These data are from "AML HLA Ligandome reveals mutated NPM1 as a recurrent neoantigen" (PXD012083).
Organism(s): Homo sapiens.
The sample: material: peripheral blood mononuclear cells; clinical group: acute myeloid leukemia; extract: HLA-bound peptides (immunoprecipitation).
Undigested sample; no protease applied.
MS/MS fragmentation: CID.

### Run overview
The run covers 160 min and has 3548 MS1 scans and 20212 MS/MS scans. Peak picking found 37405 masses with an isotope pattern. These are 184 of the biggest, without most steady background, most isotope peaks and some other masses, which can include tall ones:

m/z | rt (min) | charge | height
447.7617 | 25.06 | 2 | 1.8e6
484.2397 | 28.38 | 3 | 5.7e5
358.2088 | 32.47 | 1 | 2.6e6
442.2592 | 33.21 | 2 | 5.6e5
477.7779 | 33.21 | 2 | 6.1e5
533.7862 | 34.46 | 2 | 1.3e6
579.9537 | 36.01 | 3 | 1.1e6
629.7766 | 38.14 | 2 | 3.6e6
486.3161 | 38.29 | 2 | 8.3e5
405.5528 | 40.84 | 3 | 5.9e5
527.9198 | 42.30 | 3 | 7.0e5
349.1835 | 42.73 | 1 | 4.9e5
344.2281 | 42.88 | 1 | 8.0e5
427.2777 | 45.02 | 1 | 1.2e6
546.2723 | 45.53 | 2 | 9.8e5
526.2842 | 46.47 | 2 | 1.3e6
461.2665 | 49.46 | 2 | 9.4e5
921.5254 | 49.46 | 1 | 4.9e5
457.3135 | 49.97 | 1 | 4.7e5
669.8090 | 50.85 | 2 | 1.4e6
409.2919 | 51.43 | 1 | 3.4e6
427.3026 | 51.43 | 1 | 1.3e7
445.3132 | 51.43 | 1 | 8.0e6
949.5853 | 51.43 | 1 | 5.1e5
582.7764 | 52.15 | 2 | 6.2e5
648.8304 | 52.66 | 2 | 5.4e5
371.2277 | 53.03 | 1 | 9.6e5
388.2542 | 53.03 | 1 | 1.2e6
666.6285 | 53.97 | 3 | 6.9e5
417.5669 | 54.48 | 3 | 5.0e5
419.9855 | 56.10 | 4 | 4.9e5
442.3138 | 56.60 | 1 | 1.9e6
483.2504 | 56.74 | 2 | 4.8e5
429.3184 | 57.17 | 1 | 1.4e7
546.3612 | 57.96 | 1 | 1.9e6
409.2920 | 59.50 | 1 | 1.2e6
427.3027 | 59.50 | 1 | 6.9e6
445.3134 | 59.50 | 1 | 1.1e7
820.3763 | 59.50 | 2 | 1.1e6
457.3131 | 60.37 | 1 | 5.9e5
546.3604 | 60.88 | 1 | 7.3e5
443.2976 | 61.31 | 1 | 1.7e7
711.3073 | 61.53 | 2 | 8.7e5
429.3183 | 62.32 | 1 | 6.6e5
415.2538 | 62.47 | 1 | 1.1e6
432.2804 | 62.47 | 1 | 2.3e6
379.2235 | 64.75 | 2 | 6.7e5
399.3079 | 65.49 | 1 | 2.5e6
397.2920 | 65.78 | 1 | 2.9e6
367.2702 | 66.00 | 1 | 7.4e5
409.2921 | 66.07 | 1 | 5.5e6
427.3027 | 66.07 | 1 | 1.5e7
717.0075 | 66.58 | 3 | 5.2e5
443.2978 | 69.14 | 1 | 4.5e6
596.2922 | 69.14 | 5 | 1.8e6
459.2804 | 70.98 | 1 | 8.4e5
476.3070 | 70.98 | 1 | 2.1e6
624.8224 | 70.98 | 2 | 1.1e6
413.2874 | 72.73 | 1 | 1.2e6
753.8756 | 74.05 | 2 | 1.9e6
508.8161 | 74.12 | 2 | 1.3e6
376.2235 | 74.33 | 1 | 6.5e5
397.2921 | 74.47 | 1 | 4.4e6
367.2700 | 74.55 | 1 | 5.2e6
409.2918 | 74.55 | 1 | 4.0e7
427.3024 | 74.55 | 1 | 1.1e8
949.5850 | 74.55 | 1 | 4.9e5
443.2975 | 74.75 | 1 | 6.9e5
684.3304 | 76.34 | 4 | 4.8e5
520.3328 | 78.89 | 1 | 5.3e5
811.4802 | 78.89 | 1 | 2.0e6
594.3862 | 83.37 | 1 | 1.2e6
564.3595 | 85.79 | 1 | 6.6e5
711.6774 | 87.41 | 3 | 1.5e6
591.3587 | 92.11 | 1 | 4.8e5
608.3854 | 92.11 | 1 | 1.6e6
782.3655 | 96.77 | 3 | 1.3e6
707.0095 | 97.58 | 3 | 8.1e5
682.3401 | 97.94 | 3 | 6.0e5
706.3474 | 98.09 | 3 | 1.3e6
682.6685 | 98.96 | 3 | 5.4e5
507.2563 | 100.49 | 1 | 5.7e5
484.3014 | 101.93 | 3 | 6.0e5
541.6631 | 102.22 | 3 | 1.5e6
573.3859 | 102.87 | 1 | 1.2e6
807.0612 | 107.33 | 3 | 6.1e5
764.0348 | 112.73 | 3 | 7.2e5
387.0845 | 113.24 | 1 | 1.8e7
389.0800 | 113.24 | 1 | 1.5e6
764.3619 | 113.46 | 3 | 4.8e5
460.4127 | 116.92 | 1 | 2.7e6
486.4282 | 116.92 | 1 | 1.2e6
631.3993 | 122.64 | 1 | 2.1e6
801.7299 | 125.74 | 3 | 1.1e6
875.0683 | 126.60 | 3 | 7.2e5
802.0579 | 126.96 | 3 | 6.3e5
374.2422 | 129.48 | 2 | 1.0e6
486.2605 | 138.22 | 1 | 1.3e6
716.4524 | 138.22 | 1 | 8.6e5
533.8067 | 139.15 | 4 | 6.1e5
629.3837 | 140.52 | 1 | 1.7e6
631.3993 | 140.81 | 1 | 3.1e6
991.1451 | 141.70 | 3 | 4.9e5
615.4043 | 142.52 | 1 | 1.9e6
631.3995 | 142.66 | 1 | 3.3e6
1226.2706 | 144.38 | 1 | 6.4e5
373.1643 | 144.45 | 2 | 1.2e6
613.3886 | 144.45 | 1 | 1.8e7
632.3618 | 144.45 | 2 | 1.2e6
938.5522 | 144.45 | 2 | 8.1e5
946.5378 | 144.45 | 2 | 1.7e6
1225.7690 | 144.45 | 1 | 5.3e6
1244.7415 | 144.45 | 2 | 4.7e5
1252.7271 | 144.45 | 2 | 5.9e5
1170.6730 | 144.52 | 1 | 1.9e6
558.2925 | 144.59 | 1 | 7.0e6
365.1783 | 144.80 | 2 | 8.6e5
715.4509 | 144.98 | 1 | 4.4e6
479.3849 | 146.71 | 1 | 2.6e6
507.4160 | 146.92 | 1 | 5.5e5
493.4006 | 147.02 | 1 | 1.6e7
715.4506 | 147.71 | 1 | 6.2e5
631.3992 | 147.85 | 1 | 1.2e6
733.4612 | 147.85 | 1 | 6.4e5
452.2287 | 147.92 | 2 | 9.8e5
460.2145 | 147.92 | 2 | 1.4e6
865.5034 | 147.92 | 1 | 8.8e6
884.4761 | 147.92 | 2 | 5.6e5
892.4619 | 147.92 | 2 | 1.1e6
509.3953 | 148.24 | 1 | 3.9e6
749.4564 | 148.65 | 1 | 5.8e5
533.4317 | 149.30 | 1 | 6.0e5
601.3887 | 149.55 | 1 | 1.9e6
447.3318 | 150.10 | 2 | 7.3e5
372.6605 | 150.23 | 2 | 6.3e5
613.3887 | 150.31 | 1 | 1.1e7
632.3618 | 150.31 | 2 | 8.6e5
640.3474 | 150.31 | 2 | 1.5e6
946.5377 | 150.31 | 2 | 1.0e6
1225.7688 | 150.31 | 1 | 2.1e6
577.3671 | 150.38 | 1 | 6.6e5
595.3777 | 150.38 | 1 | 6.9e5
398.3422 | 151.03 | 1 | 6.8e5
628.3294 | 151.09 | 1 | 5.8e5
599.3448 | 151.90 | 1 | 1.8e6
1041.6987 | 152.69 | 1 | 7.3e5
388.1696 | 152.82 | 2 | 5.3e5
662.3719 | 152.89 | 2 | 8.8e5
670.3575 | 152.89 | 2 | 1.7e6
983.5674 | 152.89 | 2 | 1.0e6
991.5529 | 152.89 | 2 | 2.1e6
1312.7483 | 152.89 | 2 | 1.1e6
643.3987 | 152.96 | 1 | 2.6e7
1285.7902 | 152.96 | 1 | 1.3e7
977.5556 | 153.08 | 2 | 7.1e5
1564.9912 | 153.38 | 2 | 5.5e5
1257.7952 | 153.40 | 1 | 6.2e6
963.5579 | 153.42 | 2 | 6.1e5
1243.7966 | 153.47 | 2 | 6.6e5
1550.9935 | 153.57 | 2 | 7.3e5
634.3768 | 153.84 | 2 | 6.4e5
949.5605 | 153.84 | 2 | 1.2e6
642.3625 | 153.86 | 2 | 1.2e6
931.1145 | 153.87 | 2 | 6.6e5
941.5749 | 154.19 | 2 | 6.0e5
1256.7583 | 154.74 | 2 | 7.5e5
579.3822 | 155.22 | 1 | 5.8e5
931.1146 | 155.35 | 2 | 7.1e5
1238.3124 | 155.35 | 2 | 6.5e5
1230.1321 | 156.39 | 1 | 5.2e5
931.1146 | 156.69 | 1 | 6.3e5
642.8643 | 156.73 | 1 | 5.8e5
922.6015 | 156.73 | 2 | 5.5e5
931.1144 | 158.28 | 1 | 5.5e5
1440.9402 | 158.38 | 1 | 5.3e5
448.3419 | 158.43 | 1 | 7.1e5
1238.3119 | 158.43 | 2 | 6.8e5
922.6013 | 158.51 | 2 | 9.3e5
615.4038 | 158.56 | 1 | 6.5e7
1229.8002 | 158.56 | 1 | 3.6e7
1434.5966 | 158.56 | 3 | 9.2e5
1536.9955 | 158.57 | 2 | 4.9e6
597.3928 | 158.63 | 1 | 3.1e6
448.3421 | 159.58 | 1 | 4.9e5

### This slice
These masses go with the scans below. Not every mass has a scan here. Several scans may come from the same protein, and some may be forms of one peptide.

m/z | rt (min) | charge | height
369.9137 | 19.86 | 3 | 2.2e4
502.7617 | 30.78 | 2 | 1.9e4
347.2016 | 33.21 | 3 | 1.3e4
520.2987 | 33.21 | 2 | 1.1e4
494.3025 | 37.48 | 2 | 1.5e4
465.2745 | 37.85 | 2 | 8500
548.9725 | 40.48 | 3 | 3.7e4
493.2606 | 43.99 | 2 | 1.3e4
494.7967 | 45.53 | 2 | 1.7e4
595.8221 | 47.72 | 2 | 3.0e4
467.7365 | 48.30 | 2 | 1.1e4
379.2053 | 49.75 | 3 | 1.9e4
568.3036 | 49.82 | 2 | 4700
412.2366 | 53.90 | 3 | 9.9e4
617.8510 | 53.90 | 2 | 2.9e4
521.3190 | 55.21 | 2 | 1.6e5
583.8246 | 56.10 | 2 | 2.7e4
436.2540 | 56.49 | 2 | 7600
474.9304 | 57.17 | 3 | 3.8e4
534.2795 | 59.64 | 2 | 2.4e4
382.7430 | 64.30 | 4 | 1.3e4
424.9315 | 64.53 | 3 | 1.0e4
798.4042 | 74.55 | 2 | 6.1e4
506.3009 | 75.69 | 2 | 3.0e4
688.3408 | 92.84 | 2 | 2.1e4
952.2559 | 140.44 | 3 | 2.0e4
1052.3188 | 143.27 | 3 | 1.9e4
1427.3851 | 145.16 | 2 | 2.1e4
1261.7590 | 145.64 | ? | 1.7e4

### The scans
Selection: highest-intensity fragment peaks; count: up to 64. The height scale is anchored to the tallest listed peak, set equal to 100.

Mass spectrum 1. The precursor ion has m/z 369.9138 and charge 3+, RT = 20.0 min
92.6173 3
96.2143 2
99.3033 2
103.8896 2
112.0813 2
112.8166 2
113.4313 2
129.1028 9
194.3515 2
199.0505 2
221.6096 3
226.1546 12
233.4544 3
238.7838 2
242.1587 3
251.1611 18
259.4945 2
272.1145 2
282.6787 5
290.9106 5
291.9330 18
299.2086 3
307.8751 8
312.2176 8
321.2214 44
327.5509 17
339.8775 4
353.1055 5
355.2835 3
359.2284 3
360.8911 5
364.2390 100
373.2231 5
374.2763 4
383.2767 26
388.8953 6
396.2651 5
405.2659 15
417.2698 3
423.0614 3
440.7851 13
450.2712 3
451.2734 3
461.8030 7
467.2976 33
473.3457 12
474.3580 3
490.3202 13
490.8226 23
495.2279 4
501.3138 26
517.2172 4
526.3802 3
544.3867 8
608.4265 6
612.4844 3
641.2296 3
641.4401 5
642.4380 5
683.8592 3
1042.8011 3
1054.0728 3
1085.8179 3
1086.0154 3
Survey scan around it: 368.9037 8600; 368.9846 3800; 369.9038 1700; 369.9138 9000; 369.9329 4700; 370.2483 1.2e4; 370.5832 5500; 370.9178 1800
Ions assigned: 129.1028 y1-H2O+; 282.6787 b6++; 299.2086 b3+; 321.2214 y6++; 364.2390 precursor-NH3+++; 374.2763 y3+; 396.2651 b4+; 405.2659 y8++; 417.2698 b9++; 440.7851 y9++; 450.2712 b5-NH3+; 467.2976 b5+; 473.3457 y4+; 490.3202 y10++; 544.3867 y5+; 641.4401 y6+
Proposed peptide: KVAPAPAVVKK (0.99)
Protein: Large ribosomal subunit protein eL8 (RPL7A, P62424)

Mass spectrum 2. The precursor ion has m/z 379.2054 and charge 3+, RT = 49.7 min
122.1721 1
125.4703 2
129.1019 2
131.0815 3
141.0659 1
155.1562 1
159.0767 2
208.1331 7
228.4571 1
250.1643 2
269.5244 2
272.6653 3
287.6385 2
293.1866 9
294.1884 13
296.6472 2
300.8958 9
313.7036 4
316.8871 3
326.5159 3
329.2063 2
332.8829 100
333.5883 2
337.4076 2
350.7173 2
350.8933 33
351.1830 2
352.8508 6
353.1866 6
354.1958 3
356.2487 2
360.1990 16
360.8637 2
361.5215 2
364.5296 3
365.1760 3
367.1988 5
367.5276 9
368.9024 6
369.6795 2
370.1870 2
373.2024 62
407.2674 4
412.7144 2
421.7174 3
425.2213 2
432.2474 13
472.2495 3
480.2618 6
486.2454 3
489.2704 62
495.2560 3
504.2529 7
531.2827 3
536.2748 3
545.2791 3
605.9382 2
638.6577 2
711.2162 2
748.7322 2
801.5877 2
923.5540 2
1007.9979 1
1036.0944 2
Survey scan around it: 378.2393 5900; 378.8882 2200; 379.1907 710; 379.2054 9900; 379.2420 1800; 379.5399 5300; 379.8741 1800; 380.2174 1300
Ions assigned: 129.1019 y1-H2O+; 131.0815 a2+; 141.0659 b2-H2O+; 159.0767 b2+; 272.6653 y4++; 287.6385 b5-H2O++; 296.6472 b5++; 326.5159 y7+++; 350.7173 y5++; 360.1990 y8+++; 365.1760 b6++; 373.2024 precursor-H2O+++; 407.2674 y3+; 412.7144 b7-H2O++; 421.7174 b7++; 432.2474 y6++; 486.2454 b8-H2O++; 489.2704 y7++; 495.2560 b8++; 531.2827 y8-NH3++
Proposed peptide: GTNYRHLFK (0.99)
Protein: P2X purinoceptor 1 (P2RX1, P51575)

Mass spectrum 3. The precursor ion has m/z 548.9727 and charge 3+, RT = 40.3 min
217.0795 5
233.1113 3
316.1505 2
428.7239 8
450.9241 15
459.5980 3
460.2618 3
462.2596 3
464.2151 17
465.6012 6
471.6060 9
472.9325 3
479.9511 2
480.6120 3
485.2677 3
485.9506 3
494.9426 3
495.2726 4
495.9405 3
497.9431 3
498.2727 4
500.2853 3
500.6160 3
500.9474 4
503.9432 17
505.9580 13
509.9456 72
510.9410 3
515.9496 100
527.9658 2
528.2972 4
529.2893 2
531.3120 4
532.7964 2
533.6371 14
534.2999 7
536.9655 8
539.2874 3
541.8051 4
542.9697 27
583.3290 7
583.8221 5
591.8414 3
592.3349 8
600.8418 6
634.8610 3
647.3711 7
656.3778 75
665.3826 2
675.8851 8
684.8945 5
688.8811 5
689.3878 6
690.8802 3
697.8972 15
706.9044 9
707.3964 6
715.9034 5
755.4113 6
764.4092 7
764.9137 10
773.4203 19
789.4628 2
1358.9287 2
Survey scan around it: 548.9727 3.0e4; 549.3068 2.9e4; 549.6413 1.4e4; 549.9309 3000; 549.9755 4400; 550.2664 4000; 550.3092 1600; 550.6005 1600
Ions assigned: 233.1113 y2+; 316.1505 y3-H2O+; 428.7239 b7++; 462.2596 y4+; 485.2677 b8++; 505.9580 y13+++; 532.7964 b9-H2O++; 541.8051 b9++; 542.9697 precursor-H2O+++; 583.3290 b10-H2O++; 583.8221 b10-NH3++; 592.3349 b10++; 647.3711 b11-H2O++; 656.3778 b11++; 697.8972 b12-H2O++; 706.9044 b12++; 755.4113 b13-H2O++; 764.4092 b13++; 764.9137 b13++ M+1; 789.4628 y7+
Proposed peptide: EATRQNRIITKTDV (0.99)
Protein: Structural maintenance of chromosomes flexible hinge domain-containing protein 1 (SMCHD1, A6NHR9)

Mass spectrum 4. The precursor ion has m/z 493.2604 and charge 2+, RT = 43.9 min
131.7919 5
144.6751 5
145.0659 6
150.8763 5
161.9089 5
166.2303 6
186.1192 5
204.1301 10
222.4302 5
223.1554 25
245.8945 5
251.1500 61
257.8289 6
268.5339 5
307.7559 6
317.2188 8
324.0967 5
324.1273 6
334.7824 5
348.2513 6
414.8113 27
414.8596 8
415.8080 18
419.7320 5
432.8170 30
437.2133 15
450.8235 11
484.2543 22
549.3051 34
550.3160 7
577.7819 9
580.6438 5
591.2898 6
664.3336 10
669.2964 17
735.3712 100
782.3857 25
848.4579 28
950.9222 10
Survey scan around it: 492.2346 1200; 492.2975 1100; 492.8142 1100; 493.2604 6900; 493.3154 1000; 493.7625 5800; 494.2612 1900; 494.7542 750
Ions assigned: 223.1554 a2+; 251.1500 b2+; 317.2188 y3+; 437.2133 b4+; 484.2543 precursor-H2O++; 549.3051 y5+; 664.3336 y6+; 669.2964 b6+; 735.3712 y7+; 782.3857 b7+; 848.4579 y8+
Proposed peptide: HLADTMIGK (0.99)
Protein: Spindlin-1 (SPIN1, Q9Y657)

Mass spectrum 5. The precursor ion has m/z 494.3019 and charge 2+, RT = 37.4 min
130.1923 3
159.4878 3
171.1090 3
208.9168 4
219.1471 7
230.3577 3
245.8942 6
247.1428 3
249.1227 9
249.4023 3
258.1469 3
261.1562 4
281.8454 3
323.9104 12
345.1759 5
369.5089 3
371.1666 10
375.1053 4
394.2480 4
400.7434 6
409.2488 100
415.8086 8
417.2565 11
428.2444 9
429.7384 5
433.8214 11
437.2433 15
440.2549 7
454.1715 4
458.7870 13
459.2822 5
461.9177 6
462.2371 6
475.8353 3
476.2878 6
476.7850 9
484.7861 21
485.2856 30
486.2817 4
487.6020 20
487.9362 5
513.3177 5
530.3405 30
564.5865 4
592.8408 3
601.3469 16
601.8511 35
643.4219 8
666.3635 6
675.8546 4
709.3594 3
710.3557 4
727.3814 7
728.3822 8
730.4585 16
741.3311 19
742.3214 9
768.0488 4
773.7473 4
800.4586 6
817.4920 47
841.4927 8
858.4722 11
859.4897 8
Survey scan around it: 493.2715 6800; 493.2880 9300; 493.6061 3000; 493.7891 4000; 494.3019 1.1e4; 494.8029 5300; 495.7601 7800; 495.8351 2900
Ions assigned: 258.1469 b3+; 261.1562 y2+; 345.1759 b4+; 409.2488 y7++; 417.2565 y3+; 440.2549 b5-H2O+; 458.7870 y8++; 513.3177 y4-NH3+; 530.3405 y4+; 643.4219 y5+; 730.4585 y6+; 800.4586 y7-NH3+; 817.4920 y7+; 841.4927 b8+
Proposed peptide: AVSSLIRNK (0.99)
Protein: 5'-AMP-activated protein kinase subunit gamma-1 (PRKAG1, P54619)

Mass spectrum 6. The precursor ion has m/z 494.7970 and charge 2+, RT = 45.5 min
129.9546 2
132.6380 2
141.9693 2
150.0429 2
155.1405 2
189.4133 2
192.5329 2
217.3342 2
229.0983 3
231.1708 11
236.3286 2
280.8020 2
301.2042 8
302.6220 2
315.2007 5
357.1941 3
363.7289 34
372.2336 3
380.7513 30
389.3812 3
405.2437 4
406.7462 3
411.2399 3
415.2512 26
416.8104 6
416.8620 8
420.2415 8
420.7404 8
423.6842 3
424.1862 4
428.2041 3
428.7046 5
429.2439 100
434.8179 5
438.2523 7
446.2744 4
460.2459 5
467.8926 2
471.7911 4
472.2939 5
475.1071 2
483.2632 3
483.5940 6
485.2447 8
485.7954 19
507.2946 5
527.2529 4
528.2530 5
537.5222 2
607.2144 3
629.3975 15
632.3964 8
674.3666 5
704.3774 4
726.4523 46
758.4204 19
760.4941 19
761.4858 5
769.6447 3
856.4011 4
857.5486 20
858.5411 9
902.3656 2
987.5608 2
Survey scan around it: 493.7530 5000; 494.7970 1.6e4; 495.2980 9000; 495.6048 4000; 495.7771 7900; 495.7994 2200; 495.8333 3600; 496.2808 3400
Ions assigned: 229.0983 b2+; 231.1708 y2+; 357.1941 b3+; 372.2336 y7-NH3++; 380.7513 y7++; 420.2415 b8-H2O++; 420.7404 b8-NH3++; 429.2439 b8++; 485.7954 precursor-H2O++; 632.3964 y6+; 758.4204 b7+; 760.4941 y7+; 857.5486 y8+
Proposed peptide: MPKKSSVVL (0.99)
Protein: Leucyl-cystinyl aminopeptidase (LNPEP, Q9UIQ6)

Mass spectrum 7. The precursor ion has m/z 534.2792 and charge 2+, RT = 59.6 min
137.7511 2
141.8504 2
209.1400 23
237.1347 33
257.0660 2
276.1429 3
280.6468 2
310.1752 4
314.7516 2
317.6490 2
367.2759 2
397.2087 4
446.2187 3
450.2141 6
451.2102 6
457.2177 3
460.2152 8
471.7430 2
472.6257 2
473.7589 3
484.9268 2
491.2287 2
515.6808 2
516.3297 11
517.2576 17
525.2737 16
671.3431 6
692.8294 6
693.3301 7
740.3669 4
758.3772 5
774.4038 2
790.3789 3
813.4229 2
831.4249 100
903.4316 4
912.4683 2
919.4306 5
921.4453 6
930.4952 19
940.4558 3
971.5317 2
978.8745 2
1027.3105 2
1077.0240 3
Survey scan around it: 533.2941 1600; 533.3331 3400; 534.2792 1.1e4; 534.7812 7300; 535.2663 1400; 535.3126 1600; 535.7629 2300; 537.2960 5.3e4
Ions assigned: 209.1400 a2+; 237.1347 b2+; 276.1429 b3-H2O+; 310.1752 y2+; 397.2087 y3+; 457.2177 b4+; 525.2737 precursor-H2O++; 671.3431 b6+; 740.3669 b7-H2O+; 758.3772 b7+; 774.4038 y6+; 813.4229 y7-H2O+; 831.4249 y7+; 903.4316 b8-H2O+; 921.4453 b8+; 930.4952 y8+
Proposed peptide: HVGYTLSYK (0.99)
Protein: Hematopoietic SH2 domain-containing protein (HSH2D, Q96JZ2)

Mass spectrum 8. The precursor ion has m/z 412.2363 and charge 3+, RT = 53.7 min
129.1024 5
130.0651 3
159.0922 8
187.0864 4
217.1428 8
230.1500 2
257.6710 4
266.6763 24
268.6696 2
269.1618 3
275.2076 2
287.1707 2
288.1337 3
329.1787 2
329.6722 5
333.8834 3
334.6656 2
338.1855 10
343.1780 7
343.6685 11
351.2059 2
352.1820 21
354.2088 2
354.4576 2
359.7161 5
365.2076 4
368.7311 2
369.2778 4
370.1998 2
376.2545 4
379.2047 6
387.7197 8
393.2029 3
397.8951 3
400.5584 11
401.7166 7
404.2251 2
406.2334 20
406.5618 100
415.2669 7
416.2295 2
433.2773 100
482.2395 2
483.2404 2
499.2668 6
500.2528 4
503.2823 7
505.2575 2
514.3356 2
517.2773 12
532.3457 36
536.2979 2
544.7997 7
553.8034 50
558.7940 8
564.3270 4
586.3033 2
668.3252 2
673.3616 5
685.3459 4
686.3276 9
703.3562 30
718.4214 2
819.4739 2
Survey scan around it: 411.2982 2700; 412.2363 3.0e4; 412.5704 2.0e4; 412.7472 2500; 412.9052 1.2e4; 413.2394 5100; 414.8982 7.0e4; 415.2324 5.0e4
Ions assigned: 129.1024 y1-H2O+; 159.0922 immonium W; 217.1428 y4++; 230.1500 b2+; 257.6710 y5-H2O++; 266.6763 y5++; 269.1618 GTK-H2O internal; 275.2076 y2+; 287.1707 GTK internal; 288.1337 TW internal; 343.1780 b5-H2O++; 343.6685 b5-NH3++; 351.2059 y6-NH3++; 352.1820 b5++; 359.7161 y6++; 376.2545 y3+; 393.2029 b6-NH3++; 401.7166 b6++; 406.2334 precursor-H2O+++; 406.5618 precursor-NH3+++; 415.2669 y4-H2O+; 416.2295 b3+; 433.2773 y4+; 499.2668 b4-H2O+; 500.2528 b4-NH3+; 503.2823 y8++; 514.3356 y5-H2O+; 517.2773 b4+; 532.3457 y5+; 544.7997 b9++; 553.8034 y9++; 685.3459 b5-H2O+; 686.3276 b5-NH3+; 703.3562 b5+; 718.4214 y6+; 819.4739 y7+
Proposed peptide: KTWTWVGTKK (0.99)
Protein: P-selectin (SELP, P16109)

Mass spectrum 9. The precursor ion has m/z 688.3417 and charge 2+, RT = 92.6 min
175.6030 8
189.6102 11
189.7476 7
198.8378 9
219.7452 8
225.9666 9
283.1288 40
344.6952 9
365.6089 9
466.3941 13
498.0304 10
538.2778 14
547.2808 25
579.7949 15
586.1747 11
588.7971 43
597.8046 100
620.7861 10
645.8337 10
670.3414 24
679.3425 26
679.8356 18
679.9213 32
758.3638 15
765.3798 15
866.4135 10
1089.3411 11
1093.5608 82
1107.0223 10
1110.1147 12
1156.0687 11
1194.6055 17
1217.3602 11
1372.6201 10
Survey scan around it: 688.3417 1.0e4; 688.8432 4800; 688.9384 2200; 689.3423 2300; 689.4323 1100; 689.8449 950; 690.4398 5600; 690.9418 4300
Ions assigned: 283.1288 y2+; 538.2778 b10-H2O++; 547.2808 b10++; 588.7971 b11-H2O++; 597.8046 b11++; 679.3425 precursor-H2O++; 679.8356 precursor-NH3++; 758.3638 y6+; 765.3798 b7+; 866.4135 b8+; 1093.5608 b10+; 1194.6055 b11+
Proposed peptide: KEATSTFTNITY (0.90)
Protein: Integrin beta-3 (ITGB3, P05106)

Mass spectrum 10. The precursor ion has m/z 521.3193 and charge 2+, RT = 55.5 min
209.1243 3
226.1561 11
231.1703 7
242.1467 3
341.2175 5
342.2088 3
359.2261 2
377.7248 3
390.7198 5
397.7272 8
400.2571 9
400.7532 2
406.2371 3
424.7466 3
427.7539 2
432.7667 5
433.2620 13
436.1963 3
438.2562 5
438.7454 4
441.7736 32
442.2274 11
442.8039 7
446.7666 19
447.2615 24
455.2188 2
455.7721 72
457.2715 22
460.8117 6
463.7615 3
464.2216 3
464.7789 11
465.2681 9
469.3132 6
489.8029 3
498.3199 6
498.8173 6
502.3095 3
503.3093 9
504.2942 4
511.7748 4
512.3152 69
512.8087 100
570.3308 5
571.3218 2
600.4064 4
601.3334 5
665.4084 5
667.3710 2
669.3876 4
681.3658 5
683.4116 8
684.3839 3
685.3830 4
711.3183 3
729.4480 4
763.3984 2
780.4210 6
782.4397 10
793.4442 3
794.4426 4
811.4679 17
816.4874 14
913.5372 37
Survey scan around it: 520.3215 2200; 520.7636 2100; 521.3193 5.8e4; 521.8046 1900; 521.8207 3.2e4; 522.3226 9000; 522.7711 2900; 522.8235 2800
Ions assigned: 209.1243 b2-NH3+; 226.1561 b2+; 231.1703 y2+; 341.2175 y3-H2O+; 342.2088 b6++; 359.2261 y3+; 397.7272 b7-NH3++; 406.2371 b7++; 442.2274 b4+; 446.7666 b8-H2O++; 447.2615 b8-NH3++; 455.7721 b8++; 457.2715 y8++; 469.3132 KIQV internal; 512.3152 precursor-H2O++; 512.8087 precursor-NH3++; 570.3308 b5+; 600.4064 y5+; 665.4084 b6-H2O+; 683.4116 b6+; 729.4480 y6+; 793.4442 b7-H2O+; 794.4426 b7-NH3+; 811.4679 b7+; 816.4874 y7+; 913.5372 y8+
Proposed peptide: KPSEKIQVL (0.99)
Protein: Platelet glycoprotein 4 (CD36, P16671)

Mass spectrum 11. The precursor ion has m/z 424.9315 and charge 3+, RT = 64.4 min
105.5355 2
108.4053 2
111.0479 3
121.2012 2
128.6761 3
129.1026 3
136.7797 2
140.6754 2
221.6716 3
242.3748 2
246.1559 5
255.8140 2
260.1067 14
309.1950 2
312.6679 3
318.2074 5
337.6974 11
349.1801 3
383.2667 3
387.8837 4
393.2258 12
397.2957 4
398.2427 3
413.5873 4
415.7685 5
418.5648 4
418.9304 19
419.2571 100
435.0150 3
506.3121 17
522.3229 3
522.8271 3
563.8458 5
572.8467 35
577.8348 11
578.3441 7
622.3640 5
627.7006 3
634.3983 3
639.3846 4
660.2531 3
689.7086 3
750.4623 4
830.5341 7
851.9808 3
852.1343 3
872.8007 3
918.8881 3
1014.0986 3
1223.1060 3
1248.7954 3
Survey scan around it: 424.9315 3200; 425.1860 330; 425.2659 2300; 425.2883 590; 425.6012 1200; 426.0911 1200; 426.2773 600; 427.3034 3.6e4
Ions assigned: 246.1559 y2+; 309.1950 y5-NH3++; 393.2258 y3+; 415.7685 y7++; 418.9304 precursor-H2O+++; 419.2571 precursor-NH3+++; 506.3121 y4+; 522.3229 y9++; 522.8271 y9++ M+1; 563.8458 y10-H2O++; 572.8467 y10++; 622.3640 b6-NH3+; 634.3983 y5+; 639.3846 b6+; 750.4623 b7-NH3+; 830.5341 y7+
Proposed peptide: KTNVPVKLFAR (0.99)
Protein: RNA-binding protein Raly (RALY, Q9UKM9)

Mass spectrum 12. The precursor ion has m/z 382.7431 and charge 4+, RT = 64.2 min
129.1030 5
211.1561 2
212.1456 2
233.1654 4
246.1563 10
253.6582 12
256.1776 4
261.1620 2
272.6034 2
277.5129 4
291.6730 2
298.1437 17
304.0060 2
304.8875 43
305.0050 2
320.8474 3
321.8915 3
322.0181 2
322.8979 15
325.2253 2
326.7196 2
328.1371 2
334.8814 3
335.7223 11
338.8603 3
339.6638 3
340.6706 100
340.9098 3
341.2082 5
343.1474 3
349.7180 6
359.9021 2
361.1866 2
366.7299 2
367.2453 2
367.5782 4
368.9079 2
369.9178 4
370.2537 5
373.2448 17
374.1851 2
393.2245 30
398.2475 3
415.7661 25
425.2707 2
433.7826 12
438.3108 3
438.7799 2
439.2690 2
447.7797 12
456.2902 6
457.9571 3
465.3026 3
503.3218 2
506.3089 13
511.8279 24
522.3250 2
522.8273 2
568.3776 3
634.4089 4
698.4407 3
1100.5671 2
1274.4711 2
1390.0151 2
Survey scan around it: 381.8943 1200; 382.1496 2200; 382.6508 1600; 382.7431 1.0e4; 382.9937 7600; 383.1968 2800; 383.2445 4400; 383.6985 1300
Compared with scan 11, this peptide measures about 255.17 Da heavier. The peaks in common include that scan's y2+, y3+, y4+, y5+, y7++ and y9++.
Ions assigned: 246.1563 y2+; 253.6582 y4++; 256.1776 b2+; 277.5129 y7+++; 291.6730 b5-NH3++; 325.2253 PVK internal; 341.2082 b6-NH3++; 349.7180 b6++; 367.2453 y6++; 393.2245 y3+; 398.2475 b7++; 415.7661 y7++; 438.3108 PVKL internal; 438.7799 b8-H2O++; 439.2690 b8-NH3++; 447.7797 b8++; 457.9571 y12+++; 465.3026 y8++; 503.3218 b9-NH3++; 506.3089 y4+; 511.8279 b9++; 522.3250 y9++; 522.8273 y9++ M+1; 568.3776 b10++; 634.4089 y5+; 698.4407 b6+
Proposed peptide: RVKTNVPVKLFAR (0.99)
Protein: RNA-binding protein Raly (RALY, Q9UKM9)

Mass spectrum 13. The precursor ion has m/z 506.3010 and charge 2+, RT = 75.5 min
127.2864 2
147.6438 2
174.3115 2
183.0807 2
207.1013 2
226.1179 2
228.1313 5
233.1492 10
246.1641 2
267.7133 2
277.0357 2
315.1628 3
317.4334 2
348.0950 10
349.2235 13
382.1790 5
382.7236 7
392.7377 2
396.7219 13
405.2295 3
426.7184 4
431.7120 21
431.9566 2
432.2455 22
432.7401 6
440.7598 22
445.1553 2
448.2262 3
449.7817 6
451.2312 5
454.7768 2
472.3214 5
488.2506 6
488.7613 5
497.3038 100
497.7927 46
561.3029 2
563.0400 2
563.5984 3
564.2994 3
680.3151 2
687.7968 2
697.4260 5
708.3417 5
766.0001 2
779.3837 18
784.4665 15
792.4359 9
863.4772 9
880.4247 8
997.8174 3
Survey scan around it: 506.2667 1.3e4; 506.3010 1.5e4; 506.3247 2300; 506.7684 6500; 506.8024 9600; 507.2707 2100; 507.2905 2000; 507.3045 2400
Ions assigned: 226.1179 PQ internal; 228.1313 b2+; 315.1628 b3+; 349.2235 y6++; 392.7377 y7++; 396.7219 b7-NH3++; 405.2295 b7++; 432.2455 b8-NH3++; 440.7598 b8++; 472.3214 y4+; 497.3038 precursor-H2O++; 497.7927 precursor-NH3++; 697.4260 y6+; 784.4665 y7+; 792.4359 b7-NH3+; 863.4772 b8-NH3+
Proposed peptide: QVSPQRIAL (0.90)
Protein: Integrin beta-3 (ITGB3, P05106)
Further peaks fit a co-eluting peptide: VPHNPYATL (2+), giving 233.1492 y2+; 448.2262 b4+; 564.2994 y5+; 708.3417 b6+; 779.3837 b7+; 880.4247 b8+

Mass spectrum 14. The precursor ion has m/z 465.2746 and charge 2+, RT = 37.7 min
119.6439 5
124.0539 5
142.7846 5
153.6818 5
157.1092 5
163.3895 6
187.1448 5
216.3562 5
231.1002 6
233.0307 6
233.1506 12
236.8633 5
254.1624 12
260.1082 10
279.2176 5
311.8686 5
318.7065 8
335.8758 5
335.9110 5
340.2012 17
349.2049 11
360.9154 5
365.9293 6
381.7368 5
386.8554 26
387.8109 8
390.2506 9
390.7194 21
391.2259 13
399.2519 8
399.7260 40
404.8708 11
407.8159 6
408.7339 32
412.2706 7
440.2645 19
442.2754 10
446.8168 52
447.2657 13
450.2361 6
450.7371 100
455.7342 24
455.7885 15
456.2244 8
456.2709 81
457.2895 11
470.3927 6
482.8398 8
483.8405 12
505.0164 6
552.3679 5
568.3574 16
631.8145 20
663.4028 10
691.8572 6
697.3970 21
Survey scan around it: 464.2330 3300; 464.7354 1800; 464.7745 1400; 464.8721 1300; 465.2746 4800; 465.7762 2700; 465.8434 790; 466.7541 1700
Ions assigned: 233.1506 y2+; 254.1624 b2+; 340.2012 b6-H2O++; 349.2049 b6++; 390.7194 b7-H2O++; 399.7260 b7++; 412.2706 a4+; 440.2645 b4+; 456.2709 precursor-H2O++; 568.3574 b5+; 697.3970 b6+
Proposed peptide: RPSVKETL (0.75) / something else (0.25)
Protein: Mis18-binding protein 1 (MIS18BP1, Q6P0N0), if the peptide is right

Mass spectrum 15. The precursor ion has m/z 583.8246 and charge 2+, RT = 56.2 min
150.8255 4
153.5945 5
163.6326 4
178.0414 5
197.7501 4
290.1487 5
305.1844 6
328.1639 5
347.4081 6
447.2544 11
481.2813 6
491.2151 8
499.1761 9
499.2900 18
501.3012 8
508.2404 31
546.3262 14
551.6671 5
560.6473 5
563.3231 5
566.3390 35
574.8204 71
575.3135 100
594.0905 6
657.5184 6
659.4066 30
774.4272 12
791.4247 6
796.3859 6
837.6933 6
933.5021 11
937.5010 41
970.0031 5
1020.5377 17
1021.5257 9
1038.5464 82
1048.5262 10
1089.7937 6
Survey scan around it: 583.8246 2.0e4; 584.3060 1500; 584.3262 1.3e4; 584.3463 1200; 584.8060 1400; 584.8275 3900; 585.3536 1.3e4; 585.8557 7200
Ions assigned: 305.1844 y3+; 447.2544 y5+; 491.2151 b4-NH3+; 508.2404 b4+; 546.3262 y6+; 574.8204 precursor-H2O++; 575.3135 precursor-NH3++; 659.4066 y7+; 774.4272 y8+; 791.4247 b7+; 933.5021 b9+; 937.5010 y9+; 1020.5377 b10+; 1021.5257 y10-NH3+; 1038.5464 y10+
Proposed peptide: KTYDLVAAASK (0.99)
Protein: Guanylate cyclase soluble subunit beta-1 (GUCY1B1, Q02153)

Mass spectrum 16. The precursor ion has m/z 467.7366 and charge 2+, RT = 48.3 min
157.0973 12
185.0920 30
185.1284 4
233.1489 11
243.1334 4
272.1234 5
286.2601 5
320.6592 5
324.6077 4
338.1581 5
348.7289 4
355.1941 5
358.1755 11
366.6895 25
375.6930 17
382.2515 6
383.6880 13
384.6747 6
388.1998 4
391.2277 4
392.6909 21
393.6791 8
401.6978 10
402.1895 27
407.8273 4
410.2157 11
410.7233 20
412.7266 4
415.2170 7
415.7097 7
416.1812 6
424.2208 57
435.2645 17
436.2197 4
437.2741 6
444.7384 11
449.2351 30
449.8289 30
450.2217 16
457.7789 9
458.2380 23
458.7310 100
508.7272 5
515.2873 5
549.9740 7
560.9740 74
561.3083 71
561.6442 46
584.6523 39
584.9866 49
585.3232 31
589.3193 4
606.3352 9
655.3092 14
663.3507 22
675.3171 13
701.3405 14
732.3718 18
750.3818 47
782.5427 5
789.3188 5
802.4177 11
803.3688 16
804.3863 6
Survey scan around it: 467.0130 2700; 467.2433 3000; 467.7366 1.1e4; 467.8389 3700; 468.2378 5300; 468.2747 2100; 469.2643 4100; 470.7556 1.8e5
Ions assigned: 157.0973 a2+; 185.0920 b2+; 243.1334 y2-NH3+; 272.1234 b3+; 338.1581 b7++; 366.6895 y7-H2O++; 375.6930 y7++; 388.1998 KMQ internal; 393.6791 b8-NH3++; 402.1895 b8++; 415.2170 y8-H2O++; 415.7097 y8-NH3++; 416.1812 b5+; 424.2208 y8++; 458.7310 precursor-H2O++; 606.3352 y5+; 663.3507 y6+; 675.3171 b7+; 732.3718 y7-H2O+; 750.3818 y7+; 803.3688 b8+
Proposed peptide: SPSGSKMQL (0.99)
Protein: Mitotic spindle assembly checkpoint protein MAD1 (MAD1L1, Q9Y6D9)

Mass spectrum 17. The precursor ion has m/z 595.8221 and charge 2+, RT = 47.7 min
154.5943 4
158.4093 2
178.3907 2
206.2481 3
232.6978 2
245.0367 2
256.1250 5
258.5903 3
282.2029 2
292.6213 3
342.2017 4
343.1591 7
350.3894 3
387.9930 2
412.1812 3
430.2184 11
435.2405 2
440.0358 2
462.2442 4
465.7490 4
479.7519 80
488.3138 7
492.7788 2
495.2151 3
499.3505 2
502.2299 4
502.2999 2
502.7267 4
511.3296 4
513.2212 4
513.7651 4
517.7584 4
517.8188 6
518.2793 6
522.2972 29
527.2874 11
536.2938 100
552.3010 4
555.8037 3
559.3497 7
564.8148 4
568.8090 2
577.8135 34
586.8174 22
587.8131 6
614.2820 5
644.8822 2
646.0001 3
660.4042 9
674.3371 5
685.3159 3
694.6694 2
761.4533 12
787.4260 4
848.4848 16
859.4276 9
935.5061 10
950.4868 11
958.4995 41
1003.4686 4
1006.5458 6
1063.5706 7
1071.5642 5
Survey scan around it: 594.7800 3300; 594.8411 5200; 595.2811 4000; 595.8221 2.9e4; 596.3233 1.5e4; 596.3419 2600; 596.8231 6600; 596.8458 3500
Ions assigned: 256.1250 b3+; 343.1591 b4+; 412.1812 b5-H2O+; 430.2184 b9++; 479.7519 b10++; 488.3138 y4+; 513.2212 b6-H2O+; 527.2874 b11-H2O++; 536.2938 b11++; 552.3010 y11++; 559.3497 y5+; 586.8174 precursor-H2O++; 614.2820 b7-H2O+; 660.4042 y6+; 685.3159 b8-H2O+; 761.4533 y7+; 848.4848 y8+; 859.4276 b9+; 935.5061 y9+; 958.4995 b10+; 1006.5458 y10+; 1071.5642 b11+
Proposed peptide: SPASSTTARVIT (0.99)
Protein: PDZ and LIM domain protein 1 (PDLIM1, O00151)

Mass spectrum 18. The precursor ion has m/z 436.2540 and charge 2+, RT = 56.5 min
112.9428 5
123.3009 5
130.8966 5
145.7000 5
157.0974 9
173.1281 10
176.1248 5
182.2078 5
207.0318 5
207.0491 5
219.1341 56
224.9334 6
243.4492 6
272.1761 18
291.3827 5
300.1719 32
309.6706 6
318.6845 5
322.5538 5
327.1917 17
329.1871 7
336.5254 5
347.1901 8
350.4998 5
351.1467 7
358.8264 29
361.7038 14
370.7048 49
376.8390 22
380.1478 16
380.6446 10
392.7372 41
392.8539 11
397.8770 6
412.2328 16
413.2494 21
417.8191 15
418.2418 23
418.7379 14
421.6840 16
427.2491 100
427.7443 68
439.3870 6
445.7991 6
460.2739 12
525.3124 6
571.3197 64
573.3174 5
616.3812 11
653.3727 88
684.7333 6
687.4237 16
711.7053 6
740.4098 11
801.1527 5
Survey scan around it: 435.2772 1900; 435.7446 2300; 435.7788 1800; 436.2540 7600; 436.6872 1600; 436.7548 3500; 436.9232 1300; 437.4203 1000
Ions assigned: 157.0974 a2+; 219.1341 y2+; 327.1917 b6++; 329.1871 y3-H2O+; 347.1901 y3+; 361.7038 b7-H2O++; 370.7048 b7++; 392.7372 y7++; 412.2328 b4+; 427.2491 precursor-H2O++; 427.7443 precursor-NH3++; 460.2739 y4+; 525.3124 b5+; 616.3812 y5+; 653.3727 b6+; 687.4237 y6+; 740.4098 b7+
Proposed peptide: SPARLQSL (0.98)
Protein: Protein unc-13 homolog D (UNC13D, Q70J99)

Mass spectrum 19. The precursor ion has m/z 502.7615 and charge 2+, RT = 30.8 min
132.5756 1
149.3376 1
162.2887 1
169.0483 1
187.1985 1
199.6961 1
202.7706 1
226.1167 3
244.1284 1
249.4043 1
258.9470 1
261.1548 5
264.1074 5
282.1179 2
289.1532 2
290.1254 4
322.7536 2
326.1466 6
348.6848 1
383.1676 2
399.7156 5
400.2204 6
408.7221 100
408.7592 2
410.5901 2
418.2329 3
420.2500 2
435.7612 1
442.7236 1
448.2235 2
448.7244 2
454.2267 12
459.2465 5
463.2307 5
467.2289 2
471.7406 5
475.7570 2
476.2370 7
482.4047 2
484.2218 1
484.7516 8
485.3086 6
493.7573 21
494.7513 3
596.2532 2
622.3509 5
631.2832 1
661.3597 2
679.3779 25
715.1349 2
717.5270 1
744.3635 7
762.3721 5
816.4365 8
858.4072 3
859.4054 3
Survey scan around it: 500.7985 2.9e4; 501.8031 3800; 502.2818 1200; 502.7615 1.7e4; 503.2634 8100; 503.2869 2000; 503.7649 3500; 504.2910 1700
Ions assigned: 244.1284 y2-NH3+; 261.1548 y2+; 326.1466 b3+; 383.1676 b4+; 399.7156 y7-H2O++; 408.7221 y7++; 459.2465 y8++; 493.7573 precursor-H2O++; 622.3509 y5+; 631.2832 b6+; 661.3597 y6-H2O+; 679.3779 y6+; 744.3635 b7+; 816.4365 y7+; 858.4072 b8+; 859.4054 b8+ M+1
Proposed peptide: STHGTFLNK (0.99)
Protein: Kanadaptin (SLC4A1AP, Q9BWU0)

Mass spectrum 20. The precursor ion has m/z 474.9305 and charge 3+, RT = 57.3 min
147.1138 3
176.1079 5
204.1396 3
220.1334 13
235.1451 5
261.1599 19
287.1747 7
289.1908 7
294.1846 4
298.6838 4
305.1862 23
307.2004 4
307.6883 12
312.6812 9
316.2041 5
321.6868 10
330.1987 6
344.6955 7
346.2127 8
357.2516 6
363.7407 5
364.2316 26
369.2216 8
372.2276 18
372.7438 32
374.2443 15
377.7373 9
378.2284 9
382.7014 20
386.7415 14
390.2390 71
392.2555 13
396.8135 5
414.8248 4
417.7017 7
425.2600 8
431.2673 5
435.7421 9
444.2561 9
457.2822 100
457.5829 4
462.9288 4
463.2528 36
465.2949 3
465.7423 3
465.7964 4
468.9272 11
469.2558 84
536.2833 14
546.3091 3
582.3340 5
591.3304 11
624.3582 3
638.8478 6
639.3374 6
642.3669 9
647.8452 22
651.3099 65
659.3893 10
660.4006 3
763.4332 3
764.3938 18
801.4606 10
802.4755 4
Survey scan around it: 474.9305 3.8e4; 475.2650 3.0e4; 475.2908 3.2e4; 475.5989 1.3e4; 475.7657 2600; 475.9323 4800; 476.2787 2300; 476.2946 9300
Ions assigned: 147.1138 y1+; 294.1846 y2+; 321.6868 b6-NH3++; 330.1987 b6++; 377.7373 b7-H2O++; 378.2284 b7-NH3++; 382.7014 y6++; 386.7415 b7++; 435.7421 b8-NH3++; 444.2561 b8++; 468.9272 precursor-H2O+++; 469.2558 precursor-NH3+++; 536.2833 y4+; 546.3091 b5+; 582.3340 y10++; 638.8478 b11++; 639.3374 y11-NH3++; 642.3669 b6-NH3+; 647.8452 y11++; 651.3099 y5+; 659.3893 b6+; 764.3938 y6+
Proposed peptide: KMKGTLIDNQFK (0.99)
Protein: STING ER exit protein (STEEP1, Q9H5V9)

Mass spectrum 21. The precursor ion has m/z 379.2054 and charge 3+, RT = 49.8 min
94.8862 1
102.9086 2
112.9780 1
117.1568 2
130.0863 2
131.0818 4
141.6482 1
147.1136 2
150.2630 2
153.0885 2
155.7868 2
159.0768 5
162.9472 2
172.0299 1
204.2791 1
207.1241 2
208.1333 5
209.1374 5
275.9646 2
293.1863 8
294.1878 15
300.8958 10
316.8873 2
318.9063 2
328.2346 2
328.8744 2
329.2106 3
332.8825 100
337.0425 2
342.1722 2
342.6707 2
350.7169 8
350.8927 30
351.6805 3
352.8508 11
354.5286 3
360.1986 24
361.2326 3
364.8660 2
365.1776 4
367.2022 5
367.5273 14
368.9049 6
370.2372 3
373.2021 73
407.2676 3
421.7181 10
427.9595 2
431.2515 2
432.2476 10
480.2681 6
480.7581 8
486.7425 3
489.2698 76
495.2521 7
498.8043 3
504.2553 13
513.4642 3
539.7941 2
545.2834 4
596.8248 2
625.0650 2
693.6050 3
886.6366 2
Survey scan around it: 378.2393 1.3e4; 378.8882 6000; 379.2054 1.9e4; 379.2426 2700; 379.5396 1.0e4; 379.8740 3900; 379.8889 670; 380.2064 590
The same precursor as scan 2 and at about the same time. The peaks in common include scan 2's b6++, b7++, b8++, y3+, y5++, y6++, y7++ and y8+++.
Ions assigned: 130.0863 y1-NH3+; 131.0818 a2+; 147.1136 y1+; 159.0768 b2+; 350.7169 y5++; 360.1986 y8+++; 365.1776 b6++; 373.2021 precursor-H2O+++; 407.2676 y3+; 421.7181 b7++; 432.2476 y6++; 480.7581 y7-NH3++; 486.7425 b8-NH3++; 489.2698 y7++; 495.2521 b8++; 539.7941 y8++
Proposed peptide: GTNYRHLFK (0.99)
Protein: P2X purinoceptor 1 (P2RX1, P51575)

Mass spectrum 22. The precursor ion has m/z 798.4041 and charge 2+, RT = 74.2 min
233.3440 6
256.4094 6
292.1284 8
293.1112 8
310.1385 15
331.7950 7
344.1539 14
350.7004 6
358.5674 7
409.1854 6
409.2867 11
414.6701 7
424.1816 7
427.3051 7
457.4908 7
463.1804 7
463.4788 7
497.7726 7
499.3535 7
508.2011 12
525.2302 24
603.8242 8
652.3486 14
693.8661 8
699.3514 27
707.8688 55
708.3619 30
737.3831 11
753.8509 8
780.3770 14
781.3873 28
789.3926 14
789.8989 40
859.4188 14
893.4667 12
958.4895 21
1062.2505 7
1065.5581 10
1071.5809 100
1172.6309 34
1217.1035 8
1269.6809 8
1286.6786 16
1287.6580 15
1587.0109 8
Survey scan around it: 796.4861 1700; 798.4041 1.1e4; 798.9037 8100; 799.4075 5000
Against scan 17, the neutral mass is about 405.16 Da heavier. The peaks in common include that scan's b9+, b10+ and b11+. Shifted by that mass: scan 17's y4+ to 893.4667 (y7+ here), y6+ to 1065.5581 (y9+ here).
Ions assigned: 292.1284 y2-H2O+; 293.1112 y2-NH3+; 310.1385 y2+; 344.1539 TNQ internal; 424.1816 y3+; 508.2011 y4-NH3+; 525.2302 y4+; 699.3514 b14-NH3++; 707.8688 b14++; 737.3831 y6+; 789.3926 precursor-H2O++; 789.8989 precursor-NH3++; 859.4188 b9+; 893.4667 y7+; 958.4895 b10+; 1065.5581 y9+; 1071.5809 b11+; 1172.6309 b12+; 1286.6786 b13+
Proposed peptide: SPASSTTARVITNQY (0.99)
Protein: PDZ and LIM domain protein 1 (PDLIM1, O00151)

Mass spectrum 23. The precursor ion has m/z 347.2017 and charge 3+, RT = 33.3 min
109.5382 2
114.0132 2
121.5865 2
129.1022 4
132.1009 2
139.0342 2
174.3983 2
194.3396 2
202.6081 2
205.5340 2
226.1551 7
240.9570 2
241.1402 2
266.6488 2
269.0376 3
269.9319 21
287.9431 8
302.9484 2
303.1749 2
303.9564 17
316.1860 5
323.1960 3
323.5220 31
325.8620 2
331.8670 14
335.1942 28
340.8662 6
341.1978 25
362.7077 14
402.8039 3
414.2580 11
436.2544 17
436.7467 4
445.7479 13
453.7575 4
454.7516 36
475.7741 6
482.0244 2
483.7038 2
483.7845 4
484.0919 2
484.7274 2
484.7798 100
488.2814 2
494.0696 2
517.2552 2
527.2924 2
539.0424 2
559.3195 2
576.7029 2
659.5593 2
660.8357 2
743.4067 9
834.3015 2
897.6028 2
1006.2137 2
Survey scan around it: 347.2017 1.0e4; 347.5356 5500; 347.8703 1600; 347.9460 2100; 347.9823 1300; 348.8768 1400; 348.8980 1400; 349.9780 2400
Ions assigned: 132.1009 y1+; 226.1551 PK internal; 241.1402 b5++; 316.1860 y3+; 323.5220 y9+++; 341.1978 precursor-H2O+++; 362.7077 b7++; 436.2544 y8++; 445.7479 b9-H2O++; 454.7516 b9++; 475.7741 y9-H2O++; 484.7798 y9++; 559.3195 y5+; 743.4067 y7+
Proposed peptide: APKPSSRPSL (0.99)
Protein: Serine/threonine-protein kinase pim-2 (PIM2, Q9P1W9)

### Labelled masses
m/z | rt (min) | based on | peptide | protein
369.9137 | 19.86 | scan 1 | KVAPAPAVVKK | RPL7A
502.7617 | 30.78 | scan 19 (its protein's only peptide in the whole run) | STHGTFLNK | SLC4A1AP (rests on one peptide)
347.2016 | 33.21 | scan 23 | APKPSSRPSL | PIM2
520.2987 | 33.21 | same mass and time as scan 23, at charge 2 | APKPSSRPSL | PIM2
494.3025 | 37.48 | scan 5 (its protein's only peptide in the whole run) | AVSSLIRNK | PRKAG1 (rests on one peptide)
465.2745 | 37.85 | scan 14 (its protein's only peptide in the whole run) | RPSVKETL (uncertain) | MIS18BP1, if the peptide is right (rests on one peptide)
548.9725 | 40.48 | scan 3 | EATRQNRIITKTDV | SMCHD1
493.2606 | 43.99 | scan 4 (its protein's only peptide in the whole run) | HLADTMIGK | SPIN1 (rests on one peptide)
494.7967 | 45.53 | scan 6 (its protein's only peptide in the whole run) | MPKKSSVVL | LNPEP (rests on one peptide)
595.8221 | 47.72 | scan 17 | SPASSTTARVIT | PDLIM1
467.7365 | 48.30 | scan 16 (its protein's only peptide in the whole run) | SPSGSKMQL | MAD1L1 (rests on one peptide)
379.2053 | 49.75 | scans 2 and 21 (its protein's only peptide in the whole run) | GTNYRHLFK | P2RX1 (rests on one peptide)
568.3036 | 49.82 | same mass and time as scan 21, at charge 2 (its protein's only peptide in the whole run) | GTNYRHLFK | P2RX1 (rests on one peptide)
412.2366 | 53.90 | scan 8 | KTWTWVGTKK | SELP
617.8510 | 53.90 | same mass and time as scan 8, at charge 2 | KTWTWVGTKK | SELP
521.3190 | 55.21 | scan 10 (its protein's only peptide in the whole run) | KPSEKIQVL | CD36 (rests on one peptide)
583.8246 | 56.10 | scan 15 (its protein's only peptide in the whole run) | KTYDLVAAASK | GUCY1B1 (rests on one peptide)
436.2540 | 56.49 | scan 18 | SPARLQSL | UNC13D
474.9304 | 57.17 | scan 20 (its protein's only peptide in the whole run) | KMKGTLIDNQFK | STEEP1 (rests on one peptide)
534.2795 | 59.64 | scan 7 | HVGYTLSYK | HSH2D
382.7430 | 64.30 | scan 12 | RVKTNVPVKLFAR | RALY
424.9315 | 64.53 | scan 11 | KTNVPVKLFAR | RALY
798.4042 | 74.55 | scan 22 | SPASSTTARVITNQY | PDLIM1
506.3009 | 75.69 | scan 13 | QVSPQRIAL | ITGB3
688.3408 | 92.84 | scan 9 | KEATSTFTNITY | ITGB3
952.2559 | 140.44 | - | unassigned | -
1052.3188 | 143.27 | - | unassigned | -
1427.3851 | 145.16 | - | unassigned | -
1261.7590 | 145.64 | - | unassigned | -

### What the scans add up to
- Scans 9 and 13: 2 peptides of Integrin beta-3 (ITGB3, P05106). These scans cover residues 108-116 and 774-785 of its 788 residues.
- Scans 11 and 12: 2 peptides of RNA-binding protein Raly (RALY, Q9UKM9). These scans cover residues 157-169 of its 306 residues.
- Scans 17 and 22: 2 peptides of PDZ and LIM domain protein 1 (PDLIM1, O00151). These scans cover residues 130-144 of its 329 residues.